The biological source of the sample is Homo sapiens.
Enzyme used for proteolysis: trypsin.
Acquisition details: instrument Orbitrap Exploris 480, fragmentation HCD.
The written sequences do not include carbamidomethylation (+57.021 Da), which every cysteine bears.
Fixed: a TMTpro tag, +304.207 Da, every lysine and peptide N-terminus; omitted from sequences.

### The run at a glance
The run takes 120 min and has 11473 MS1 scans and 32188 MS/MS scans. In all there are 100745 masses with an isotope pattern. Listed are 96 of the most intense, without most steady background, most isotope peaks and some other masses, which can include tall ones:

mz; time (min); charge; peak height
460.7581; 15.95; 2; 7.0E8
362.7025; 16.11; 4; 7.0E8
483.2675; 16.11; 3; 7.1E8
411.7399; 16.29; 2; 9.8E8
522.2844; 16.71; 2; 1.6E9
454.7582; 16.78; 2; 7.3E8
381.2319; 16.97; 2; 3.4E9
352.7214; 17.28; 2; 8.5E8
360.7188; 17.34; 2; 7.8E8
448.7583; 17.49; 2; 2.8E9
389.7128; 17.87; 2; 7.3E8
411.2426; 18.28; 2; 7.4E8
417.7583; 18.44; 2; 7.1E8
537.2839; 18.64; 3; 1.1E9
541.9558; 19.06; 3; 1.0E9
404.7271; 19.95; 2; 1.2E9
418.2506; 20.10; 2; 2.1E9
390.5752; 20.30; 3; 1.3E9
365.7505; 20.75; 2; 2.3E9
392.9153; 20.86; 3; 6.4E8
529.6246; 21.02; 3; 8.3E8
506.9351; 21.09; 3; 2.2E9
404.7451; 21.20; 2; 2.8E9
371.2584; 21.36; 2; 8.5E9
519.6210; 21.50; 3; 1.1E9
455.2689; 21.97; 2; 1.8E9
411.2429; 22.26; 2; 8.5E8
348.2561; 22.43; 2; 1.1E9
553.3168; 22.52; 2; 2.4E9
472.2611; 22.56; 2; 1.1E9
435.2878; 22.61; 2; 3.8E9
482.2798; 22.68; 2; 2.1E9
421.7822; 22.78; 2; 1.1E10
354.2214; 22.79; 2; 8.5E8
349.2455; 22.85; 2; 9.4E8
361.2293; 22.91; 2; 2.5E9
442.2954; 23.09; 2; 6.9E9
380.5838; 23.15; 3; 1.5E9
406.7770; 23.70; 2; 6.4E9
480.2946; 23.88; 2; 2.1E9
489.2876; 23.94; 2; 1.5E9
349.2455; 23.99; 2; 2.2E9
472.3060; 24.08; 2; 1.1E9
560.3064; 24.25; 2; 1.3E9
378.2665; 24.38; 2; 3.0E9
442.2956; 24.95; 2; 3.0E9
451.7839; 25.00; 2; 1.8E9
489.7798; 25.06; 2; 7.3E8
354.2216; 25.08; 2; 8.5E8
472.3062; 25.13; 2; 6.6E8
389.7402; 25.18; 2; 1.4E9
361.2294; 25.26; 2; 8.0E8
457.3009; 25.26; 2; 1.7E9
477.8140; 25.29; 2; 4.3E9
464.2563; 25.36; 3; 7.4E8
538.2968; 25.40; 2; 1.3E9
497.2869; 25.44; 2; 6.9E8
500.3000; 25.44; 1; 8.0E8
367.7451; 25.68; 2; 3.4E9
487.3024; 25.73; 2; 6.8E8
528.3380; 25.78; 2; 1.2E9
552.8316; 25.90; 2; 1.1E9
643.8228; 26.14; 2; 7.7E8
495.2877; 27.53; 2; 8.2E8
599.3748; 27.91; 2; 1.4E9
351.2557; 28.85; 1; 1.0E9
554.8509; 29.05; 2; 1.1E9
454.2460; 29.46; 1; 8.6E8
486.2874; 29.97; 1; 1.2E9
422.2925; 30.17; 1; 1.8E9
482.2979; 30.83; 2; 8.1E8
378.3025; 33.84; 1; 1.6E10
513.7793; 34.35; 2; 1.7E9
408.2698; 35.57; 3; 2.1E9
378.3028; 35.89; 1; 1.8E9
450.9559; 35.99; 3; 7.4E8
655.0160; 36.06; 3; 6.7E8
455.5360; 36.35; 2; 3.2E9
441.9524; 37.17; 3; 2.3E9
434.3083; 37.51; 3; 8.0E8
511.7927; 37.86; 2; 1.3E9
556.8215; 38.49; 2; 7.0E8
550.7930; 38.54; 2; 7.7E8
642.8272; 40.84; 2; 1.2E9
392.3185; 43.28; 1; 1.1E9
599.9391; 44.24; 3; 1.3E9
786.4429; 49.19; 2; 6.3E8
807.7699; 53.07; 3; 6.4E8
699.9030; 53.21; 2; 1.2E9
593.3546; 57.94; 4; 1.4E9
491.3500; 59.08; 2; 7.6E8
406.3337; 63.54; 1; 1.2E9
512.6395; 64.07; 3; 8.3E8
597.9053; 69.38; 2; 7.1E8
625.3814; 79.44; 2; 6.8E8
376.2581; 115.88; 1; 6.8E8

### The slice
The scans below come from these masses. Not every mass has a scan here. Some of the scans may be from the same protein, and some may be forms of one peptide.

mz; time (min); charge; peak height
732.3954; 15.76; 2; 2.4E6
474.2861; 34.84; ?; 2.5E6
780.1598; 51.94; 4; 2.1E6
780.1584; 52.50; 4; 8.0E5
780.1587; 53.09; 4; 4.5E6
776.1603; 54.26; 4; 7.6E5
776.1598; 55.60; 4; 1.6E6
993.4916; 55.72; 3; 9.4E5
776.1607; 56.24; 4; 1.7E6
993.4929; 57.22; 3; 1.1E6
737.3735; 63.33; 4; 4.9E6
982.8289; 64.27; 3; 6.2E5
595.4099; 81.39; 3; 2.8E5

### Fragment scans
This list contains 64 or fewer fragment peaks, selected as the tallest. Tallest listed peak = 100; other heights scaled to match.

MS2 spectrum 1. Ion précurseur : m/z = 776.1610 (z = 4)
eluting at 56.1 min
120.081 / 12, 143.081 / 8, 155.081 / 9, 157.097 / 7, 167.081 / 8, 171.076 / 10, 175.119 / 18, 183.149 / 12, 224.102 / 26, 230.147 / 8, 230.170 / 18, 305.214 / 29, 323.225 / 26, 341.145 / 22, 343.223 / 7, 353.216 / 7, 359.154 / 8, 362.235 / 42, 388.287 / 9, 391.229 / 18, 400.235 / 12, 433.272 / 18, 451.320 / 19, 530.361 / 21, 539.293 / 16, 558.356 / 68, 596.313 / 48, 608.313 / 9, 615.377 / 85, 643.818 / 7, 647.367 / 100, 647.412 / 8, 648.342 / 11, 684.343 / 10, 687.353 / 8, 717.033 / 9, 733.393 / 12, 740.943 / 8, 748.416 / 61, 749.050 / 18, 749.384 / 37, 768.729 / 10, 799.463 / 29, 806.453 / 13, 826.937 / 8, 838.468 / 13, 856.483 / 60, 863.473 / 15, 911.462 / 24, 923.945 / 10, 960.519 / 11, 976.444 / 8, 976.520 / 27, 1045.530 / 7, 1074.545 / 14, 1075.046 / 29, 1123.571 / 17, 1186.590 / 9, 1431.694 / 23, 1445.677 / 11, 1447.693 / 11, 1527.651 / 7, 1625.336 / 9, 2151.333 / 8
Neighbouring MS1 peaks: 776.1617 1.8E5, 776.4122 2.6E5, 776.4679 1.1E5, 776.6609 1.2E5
Hits: {"GPVGPSGPP[Oxidation]GKDGTSGH[Oxidation]P[Oxidation]GPIGPP[Oxidation]GPR": "40%", "none of these": "60%"}
Fragment matches:
615.377	b4
558.356	b3
856.483	b7
596.313	y6
362.235	b1
749.384	y20³⁺
1075.046	y19²⁺
799.463	b6
305.214	intact tag
976.520	y10
1431.694	y15
530.361	a3
175.119	y1
1123.571	y20²⁺
539.293	y5
863.473	y9
838.468	b7-H2O
806.453	y8
171.076	int. P[Oxidation]G
155.081	int. GP
717.033	y19³⁺
1186.590	y12
143.081	int. P[Oxidation]G-CO
157.097	int. VG

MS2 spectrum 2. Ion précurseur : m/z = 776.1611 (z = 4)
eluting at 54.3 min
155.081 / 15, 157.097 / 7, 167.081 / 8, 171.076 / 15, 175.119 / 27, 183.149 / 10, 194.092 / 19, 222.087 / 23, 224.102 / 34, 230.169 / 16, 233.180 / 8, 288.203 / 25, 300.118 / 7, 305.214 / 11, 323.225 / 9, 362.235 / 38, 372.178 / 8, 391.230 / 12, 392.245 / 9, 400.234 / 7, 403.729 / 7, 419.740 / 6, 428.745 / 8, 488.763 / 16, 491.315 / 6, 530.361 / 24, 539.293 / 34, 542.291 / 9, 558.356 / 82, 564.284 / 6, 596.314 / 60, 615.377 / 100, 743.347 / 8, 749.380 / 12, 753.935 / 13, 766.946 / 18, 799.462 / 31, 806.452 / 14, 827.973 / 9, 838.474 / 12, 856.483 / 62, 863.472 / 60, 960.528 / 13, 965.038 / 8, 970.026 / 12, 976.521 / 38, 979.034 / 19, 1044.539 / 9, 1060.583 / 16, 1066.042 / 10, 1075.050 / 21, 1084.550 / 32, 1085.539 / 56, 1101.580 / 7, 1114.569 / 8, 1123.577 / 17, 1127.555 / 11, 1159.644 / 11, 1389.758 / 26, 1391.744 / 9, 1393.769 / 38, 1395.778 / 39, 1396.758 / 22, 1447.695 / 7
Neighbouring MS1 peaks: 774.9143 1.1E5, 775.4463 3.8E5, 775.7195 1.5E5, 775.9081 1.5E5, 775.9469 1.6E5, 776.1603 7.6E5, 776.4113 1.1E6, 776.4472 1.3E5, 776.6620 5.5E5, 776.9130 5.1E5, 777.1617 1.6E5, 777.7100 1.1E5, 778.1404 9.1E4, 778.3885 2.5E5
Hits: no peptide assigned

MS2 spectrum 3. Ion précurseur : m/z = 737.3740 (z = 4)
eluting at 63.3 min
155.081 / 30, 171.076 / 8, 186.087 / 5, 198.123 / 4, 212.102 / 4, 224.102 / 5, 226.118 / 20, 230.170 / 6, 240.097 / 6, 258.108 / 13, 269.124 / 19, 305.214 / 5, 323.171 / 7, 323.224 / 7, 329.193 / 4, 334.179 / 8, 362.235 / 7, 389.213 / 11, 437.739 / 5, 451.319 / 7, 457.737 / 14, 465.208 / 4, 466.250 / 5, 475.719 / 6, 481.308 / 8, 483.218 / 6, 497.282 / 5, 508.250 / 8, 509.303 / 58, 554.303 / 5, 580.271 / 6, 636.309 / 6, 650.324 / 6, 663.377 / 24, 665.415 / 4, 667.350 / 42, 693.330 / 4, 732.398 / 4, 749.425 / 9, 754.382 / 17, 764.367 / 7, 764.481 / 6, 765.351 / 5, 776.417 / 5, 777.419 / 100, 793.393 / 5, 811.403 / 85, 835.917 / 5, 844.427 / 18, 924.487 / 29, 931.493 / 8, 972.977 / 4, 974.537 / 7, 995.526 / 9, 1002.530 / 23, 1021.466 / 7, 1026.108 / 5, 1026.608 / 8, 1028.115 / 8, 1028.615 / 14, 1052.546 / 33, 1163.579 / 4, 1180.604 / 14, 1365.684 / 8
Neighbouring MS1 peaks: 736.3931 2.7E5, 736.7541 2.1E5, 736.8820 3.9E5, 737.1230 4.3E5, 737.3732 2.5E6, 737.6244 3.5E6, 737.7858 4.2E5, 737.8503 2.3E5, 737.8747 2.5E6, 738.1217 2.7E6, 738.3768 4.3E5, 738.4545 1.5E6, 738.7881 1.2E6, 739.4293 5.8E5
Hits: {"GFPGNPGAP[Oxidation]GSPGPAGQQGAIGSP[Oxidation]GPAGPR": "65%", "GFPGNPGAPGSP[Oxidation]GPAGQQGAIGSP[Oxidation]GPAGPR": "5%", "none of these": "30%"}
Fragment matches (top candidate):
777.419	b5
811.403	y9
509.303	b2
667.350	y7
1052.546	y12
155.081	int. PG
924.487	y10
663.377	b4
1002.530	b8
226.118	int. PGA
269.124	int. PGN
844.427	y19²⁺
754.382	y8
1180.604	y13
258.108	int. P[Oxidation]GS
749.425	a5
995.526	y11
931.493	b7
171.076	int. P[Oxidation]G
508.250	int. PGPAGQ
481.308	a2
1365.684	y15
334.179	y7²⁺
974.537	a8
362.235	b1
323.171	int. PGPA
483.218	int. PGAP[Oxidation]GS
650.324	y7-NH3
240.097	int. P[Oxidation]GS-H2O
554.303	y6
497.282	y5
186.087	int. GQ
835.917	y19-NH3²⁺
305.214	intact tag
793.393	y9-H2O
329.193	y3
1163.579	y13-NH3
212.102	int. NP
972.977	y22²⁺

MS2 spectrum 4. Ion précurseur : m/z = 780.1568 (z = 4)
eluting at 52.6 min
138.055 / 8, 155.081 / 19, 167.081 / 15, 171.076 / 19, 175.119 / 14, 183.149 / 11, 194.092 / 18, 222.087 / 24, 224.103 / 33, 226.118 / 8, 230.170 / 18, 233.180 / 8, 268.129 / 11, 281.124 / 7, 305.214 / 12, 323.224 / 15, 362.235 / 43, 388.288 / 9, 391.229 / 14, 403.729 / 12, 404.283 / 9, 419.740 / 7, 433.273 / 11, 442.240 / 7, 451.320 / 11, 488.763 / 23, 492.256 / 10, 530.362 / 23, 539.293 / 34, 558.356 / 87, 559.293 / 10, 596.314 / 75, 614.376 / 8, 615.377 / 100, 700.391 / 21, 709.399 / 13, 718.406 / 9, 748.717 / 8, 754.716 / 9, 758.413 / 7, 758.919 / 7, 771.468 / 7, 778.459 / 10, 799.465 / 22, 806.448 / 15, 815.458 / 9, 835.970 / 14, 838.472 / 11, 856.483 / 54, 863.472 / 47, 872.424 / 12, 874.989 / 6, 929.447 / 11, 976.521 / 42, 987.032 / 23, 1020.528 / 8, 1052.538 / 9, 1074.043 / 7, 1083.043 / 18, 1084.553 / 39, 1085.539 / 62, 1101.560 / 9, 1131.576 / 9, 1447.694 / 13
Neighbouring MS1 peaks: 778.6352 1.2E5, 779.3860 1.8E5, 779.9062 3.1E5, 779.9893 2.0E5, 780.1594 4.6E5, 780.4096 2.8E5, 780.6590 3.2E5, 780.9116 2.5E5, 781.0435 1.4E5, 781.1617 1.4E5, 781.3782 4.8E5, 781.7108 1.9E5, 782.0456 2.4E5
Hits: no confident match

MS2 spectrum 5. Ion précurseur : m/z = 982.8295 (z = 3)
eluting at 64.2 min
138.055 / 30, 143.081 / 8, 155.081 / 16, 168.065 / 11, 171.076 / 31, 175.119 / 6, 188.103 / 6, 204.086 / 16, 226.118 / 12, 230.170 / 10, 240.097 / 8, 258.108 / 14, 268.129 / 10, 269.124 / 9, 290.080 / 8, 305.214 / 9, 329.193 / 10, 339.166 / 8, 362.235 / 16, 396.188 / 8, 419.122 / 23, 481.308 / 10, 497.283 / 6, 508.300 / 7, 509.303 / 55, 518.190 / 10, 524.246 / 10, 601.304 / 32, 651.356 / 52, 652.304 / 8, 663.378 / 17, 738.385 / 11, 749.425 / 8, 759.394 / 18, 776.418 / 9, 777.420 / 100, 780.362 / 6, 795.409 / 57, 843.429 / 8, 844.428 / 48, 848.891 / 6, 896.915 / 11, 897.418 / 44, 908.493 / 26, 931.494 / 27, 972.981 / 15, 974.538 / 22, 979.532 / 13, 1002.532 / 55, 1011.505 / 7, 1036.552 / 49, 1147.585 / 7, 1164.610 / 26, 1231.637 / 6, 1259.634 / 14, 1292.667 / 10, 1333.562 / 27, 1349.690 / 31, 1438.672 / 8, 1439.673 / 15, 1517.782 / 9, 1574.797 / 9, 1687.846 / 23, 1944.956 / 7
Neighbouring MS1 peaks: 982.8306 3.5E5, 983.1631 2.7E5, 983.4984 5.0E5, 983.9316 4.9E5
Hits: {"GFPGNPGAP[Oxidation]GSP[Oxidation]GPAGQQGAIGSPGPAGPR": "70%", "none of these": "30%"}
Fragment matches:
777.420	b5
795.409	y9
509.303	b2
1002.532	b8
651.356	y7
1036.552	y12
844.428	y19²⁺
171.076	int. P[Oxidation]G
1349.690	y15
931.494	b7
1164.610	y13
908.493	y10
1687.846	y19
974.538	a8
759.394	y17²⁺
663.378	b4
155.081	int. PG
362.235	b1
972.981	y22²⁺
1259.634	b11
258.108	int. P[Oxidation]GS
979.532	y11
226.118	int. PGA
738.385	y8
524.246	int. P[Oxidation]GPAGQ
1292.667	y14
329.193	y3
481.308	a2
268.129	int. P[Oxidation]GP
269.124	int. PGN
305.214	intact tag
1574.797	y18
1517.782	y17
240.097	int. P[Oxidation]GS-H2O
396.188	int. PGAP[Oxidation]G
143.081	int. P[Oxidation]G-CO
339.166	int. PGAP[Oxidation]
749.425	a5
1944.956	y22
1147.585	y13-NH3
1231.637	a11
175.119	y1
497.283	y5

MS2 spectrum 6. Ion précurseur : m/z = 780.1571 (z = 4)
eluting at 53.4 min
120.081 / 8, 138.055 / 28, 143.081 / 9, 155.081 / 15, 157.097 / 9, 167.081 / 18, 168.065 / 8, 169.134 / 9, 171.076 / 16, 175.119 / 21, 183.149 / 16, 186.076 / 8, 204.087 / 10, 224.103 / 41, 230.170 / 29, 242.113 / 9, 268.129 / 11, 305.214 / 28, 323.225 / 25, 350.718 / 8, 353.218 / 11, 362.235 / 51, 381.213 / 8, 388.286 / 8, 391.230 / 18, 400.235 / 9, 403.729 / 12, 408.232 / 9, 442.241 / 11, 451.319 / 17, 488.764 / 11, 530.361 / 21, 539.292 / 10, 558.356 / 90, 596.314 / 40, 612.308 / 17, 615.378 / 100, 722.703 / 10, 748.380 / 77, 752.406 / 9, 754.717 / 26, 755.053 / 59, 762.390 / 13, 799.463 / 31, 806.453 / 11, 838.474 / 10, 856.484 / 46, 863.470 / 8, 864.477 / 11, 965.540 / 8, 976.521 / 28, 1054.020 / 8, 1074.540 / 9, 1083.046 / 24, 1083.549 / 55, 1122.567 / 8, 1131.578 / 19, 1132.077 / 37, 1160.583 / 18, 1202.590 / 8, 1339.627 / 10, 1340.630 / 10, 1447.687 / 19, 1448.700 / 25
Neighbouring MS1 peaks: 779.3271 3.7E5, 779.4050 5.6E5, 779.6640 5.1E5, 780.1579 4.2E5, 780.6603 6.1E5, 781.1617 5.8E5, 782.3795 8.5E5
Hits: no confident match

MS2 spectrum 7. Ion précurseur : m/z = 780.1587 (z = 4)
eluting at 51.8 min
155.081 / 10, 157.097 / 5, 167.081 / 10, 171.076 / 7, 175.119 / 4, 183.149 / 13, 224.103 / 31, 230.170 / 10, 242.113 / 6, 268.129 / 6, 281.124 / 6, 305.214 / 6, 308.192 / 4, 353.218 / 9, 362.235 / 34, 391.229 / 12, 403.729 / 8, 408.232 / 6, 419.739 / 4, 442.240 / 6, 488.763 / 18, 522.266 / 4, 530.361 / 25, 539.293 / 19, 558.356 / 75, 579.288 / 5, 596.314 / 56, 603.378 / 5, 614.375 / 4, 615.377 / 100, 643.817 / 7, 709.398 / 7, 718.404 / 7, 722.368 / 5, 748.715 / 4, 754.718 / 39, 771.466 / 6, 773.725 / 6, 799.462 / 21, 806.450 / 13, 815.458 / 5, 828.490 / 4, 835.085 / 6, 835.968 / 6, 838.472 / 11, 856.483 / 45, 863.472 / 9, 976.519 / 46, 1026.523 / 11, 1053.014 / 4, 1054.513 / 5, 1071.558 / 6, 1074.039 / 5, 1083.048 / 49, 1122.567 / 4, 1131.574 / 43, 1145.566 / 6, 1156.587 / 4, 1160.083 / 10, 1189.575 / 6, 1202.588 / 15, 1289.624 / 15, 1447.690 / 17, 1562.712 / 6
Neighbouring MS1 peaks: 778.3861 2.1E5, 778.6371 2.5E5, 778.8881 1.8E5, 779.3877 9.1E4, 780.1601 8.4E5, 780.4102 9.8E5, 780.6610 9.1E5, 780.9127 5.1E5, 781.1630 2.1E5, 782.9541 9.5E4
Hits: unassigned

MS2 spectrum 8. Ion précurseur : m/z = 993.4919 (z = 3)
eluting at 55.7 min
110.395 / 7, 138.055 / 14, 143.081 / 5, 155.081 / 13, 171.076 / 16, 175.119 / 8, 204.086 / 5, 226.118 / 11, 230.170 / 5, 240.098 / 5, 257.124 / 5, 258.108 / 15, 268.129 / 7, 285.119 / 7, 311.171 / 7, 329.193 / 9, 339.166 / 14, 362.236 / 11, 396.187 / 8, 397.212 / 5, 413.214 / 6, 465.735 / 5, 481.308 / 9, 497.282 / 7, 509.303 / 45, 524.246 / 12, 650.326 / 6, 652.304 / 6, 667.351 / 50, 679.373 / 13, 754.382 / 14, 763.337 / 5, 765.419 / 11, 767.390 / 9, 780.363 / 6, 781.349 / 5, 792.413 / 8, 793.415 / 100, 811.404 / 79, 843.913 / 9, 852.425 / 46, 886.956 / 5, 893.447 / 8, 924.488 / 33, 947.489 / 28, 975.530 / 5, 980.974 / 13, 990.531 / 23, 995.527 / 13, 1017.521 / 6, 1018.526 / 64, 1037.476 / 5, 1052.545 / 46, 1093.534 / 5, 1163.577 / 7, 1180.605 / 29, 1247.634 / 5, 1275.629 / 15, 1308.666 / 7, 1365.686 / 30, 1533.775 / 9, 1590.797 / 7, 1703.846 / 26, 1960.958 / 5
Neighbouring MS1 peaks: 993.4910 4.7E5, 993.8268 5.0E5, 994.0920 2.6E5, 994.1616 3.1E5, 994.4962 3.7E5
Hits: {"GFP[Oxidation]GNPGAP[Oxidation]GSP[Oxidation]GPAGQQGAIGSP[Oxidation]GPAGPR": "75%", "none of these": "25%"}
Fragment matches:
793.415	b5
811.404	y9
1018.526	b8
667.351	y7
852.425	y19²⁺
1052.545	y12
509.303	b2
924.488	y10
1365.686	y15
1180.605	y13
947.489	b7
1703.846	y19
990.531	a8
171.076	int. P[Oxidation]G
1275.629	b11
258.108	int. P[Oxidation]GS
754.382	y8
339.166	int. PGAP[Oxidation]
155.081	int. PG
980.974	y22²⁺
679.373	b4
995.527	y11
524.246	int. P[Oxidation]GPAGQ
765.419	a5
362.236	b1
226.118	int. PGA
481.308	a2
1533.775	y17
767.390	y17²⁺
329.193	y3
843.913	y19-NH3²⁺
396.187	int. PGAP[Oxidation]G
175.119	y1
1590.797	y18
285.119	int. P[Oxidation]GN
497.282	y5
268.129	int. P[Oxidation]GP
1308.666	y14
1163.577	y13-NH3
650.326	y7-NH3
1247.634	a11
1093.534	y25²⁺
1960.958	y22
240.098	int. P[Oxidation]GS-H2O
143.081	int. P[Oxidation]G-CO
257.124	int. QQ

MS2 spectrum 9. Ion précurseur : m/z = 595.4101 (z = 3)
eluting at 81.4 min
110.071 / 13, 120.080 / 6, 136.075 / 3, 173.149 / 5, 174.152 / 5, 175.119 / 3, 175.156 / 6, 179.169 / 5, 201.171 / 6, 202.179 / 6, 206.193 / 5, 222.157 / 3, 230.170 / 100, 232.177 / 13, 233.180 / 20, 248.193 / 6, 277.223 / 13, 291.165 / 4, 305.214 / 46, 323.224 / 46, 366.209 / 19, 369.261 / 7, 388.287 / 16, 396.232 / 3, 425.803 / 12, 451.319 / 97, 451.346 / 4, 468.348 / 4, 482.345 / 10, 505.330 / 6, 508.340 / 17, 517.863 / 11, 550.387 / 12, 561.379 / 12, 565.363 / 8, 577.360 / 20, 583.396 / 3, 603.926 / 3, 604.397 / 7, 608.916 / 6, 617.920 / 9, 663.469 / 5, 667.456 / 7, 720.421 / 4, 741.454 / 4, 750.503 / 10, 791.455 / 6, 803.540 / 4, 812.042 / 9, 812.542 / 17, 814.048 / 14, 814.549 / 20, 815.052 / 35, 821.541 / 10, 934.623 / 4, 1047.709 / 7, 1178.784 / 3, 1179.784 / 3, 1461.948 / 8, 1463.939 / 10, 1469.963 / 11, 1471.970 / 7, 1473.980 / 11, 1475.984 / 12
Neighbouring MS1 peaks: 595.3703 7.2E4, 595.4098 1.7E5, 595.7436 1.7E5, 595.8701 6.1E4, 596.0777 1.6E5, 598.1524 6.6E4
Hits: {"KLLASLVK": "99%"}
Fragment matches:
451.319	y1
305.214	intact tag
561.379	b5²⁺
550.387	y2
425.803	b2²⁺
517.863	b4²⁺
821.541	y5
482.345	b3²⁺
750.503	y4
617.920	b6²⁺
1047.709	y7
369.261	b1²⁺
667.456	b7²⁺
608.916	b6-H2O²⁺
663.469	y3
934.623	y6

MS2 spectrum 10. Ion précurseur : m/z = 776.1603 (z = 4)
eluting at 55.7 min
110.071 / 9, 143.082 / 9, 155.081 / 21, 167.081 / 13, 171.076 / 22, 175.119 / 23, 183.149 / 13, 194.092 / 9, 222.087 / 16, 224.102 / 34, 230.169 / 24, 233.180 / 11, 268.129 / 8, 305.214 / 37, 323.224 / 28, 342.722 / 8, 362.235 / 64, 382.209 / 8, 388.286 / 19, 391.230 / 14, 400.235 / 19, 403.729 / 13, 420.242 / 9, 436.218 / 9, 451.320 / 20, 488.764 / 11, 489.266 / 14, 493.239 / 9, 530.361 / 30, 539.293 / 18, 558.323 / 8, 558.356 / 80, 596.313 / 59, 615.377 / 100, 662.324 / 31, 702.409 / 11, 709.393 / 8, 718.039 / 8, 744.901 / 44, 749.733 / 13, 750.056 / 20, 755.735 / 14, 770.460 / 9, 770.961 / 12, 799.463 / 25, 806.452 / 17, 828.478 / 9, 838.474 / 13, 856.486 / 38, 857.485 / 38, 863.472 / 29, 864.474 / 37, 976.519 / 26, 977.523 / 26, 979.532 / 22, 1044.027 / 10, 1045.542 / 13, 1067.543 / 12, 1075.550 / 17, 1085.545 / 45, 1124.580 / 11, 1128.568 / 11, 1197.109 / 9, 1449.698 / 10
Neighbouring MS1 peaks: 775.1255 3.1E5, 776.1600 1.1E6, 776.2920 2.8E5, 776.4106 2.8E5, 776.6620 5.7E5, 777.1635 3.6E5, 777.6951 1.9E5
Hits: {"GPVGPSGP[Oxidation]P[Oxidation]GKDGTSGHP[Oxidation]GPIGPP[Oxidation]GPR": "25%", "none of these": "75%"}
Fragment matches:
615.377	b4
558.356	b3
362.235	b1
596.313	y6
857.485	b7 13C
856.486	b7
305.214	intact tag
530.361	a3
863.472	y9
977.523	y10 13C
976.519	y10
799.463	b6
175.119	y1
171.076	int. GP[Oxidation]
155.081	int. GP
539.293	y5
806.452	y8
403.729	y8²⁺
838.474	b7-H2O
488.764	y10²⁺
143.082	int. GP[Oxidation]-CO
110.071	H immonium
1197.109	b20²⁺
709.393	y7
268.129	int. P[Oxidation]GP

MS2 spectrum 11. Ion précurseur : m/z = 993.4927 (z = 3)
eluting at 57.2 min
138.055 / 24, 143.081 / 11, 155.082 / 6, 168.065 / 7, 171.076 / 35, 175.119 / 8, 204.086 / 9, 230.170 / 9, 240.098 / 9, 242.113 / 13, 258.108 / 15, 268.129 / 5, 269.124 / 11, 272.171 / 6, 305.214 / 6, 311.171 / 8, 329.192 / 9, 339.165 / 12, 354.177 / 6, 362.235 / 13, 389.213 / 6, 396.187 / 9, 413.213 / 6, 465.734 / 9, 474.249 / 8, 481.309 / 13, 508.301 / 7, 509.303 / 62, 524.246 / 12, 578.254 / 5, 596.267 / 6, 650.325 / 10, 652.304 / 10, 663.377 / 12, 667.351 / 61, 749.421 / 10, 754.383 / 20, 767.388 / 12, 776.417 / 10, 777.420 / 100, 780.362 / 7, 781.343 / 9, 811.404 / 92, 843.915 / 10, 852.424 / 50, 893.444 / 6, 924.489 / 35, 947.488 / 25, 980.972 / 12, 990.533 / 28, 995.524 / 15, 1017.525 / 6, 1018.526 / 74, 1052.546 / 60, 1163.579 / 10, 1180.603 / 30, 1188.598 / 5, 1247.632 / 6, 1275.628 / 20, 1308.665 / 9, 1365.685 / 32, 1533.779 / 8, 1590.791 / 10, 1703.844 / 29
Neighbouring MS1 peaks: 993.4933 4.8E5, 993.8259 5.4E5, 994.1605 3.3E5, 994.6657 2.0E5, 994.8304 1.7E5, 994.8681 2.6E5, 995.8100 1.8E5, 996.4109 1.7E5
Hits: {"GFPGNP[Oxidation]GAP[Oxidation]GSP[Oxidation]GPAGQQGAIGSP[Oxidation]GPAGPR": "70%", "none of these": "30%"}
Fragment matches:
777.420	b5
811.404	y9
1018.526	b8
509.303	b2
667.351	y7
1052.546	y12
852.424	y19²⁺
924.489	y10
171.076	int. P[Oxidation]G
1365.685	y15
1180.603	y13
1703.844	y19
990.533	a8
947.488	b7
1275.628	b11
754.383	y8
995.524	y11
258.108	int. P[Oxidation]GS
481.309	a2
242.113	int. P[Oxidation]GA
362.235	b1
524.246	int. P[Oxidation]GPAGQ
339.165	int. P[Oxidation]GPA
767.388	y17²⁺
980.972	y22²⁺
663.377	b4
269.124	int. PGN
143.081	int. P[Oxidation]G-CO
749.421	a5
650.325	y7-NH3
1163.579	y13-NH3
843.915	y19-NH3²⁺
1590.791	y18
1308.665	y14
329.192	y3
240.098	int. P[Oxidation]GS-H2O
396.187	int. P[Oxidation]GPAG
1533.779	y17
175.119	y1
354.177	int. PAGQ
155.082	int. PG
1247.632	a11
305.214	intact tag
272.171	y2
1188.598	b10
268.129	int. P[Oxidation]GP

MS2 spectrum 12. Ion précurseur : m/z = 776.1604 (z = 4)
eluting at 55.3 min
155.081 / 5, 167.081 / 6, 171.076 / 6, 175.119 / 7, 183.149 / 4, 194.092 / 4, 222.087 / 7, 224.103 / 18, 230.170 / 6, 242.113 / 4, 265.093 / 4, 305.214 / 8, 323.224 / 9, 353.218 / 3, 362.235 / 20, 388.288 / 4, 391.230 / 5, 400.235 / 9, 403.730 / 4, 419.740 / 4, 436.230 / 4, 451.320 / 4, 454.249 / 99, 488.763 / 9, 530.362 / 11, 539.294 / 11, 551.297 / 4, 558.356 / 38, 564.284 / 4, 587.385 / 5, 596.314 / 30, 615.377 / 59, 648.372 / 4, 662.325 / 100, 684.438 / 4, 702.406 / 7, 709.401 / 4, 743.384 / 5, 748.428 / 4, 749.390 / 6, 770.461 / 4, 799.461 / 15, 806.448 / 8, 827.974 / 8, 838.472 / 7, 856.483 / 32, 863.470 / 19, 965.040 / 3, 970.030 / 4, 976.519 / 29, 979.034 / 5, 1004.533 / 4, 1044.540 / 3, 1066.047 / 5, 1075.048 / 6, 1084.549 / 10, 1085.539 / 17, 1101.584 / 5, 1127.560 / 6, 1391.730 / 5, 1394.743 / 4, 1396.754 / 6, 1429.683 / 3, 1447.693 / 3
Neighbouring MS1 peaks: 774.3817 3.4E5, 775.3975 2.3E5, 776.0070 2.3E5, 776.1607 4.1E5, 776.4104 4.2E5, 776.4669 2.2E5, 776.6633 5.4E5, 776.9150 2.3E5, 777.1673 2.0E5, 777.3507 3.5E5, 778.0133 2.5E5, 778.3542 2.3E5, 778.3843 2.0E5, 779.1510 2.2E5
Hits: no peptide assigned

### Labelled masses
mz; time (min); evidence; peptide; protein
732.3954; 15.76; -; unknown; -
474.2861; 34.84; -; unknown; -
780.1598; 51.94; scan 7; unknown; -
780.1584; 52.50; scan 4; unknown; -
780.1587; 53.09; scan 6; unknown; -
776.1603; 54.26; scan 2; unknown; -
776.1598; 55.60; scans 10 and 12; GPVGPSGP[Oxidation]P[Oxidation]GKDGTSGHP[Oxidation]GPIGPP[Oxidation]GPR (only a guess); COL3A1, if the peptide is right
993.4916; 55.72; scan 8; GFP[Oxidation]GNPGAP[Oxidation]GSP[Oxidation]GPAGQQGAIGSP[Oxidation]GPAGPR (uncertain); COL3A1, if the peptide is right
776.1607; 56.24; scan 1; GPVGPSGPP[Oxidation]GKDGTSGH[Oxidation]P[Oxidation]GPIGPP[Oxidation]GPR (only a guess); COL3A1, if the peptide is right
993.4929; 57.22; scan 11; GFPGNP[Oxidation]GAP[Oxidation]GSP[Oxidation]GPAGQQGAIGSP[Oxidation]GPAGPR (uncertain); COL3A1, if the peptide is right
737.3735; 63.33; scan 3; GFPGNPGAP[Oxidation]GSPGPAGQQGAIGSP[Oxidation]GPAGPR (uncertain); COL3A1, if the peptide is right
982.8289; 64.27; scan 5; GFPGNPGAP[Oxidation]GSP[Oxidation]GPAGQQGAIGSPGPAGPR (uncertain); COL3A1, if the peptide is right
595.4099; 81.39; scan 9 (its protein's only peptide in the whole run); KLLASLVK; TRIM28 (rests on one peptide)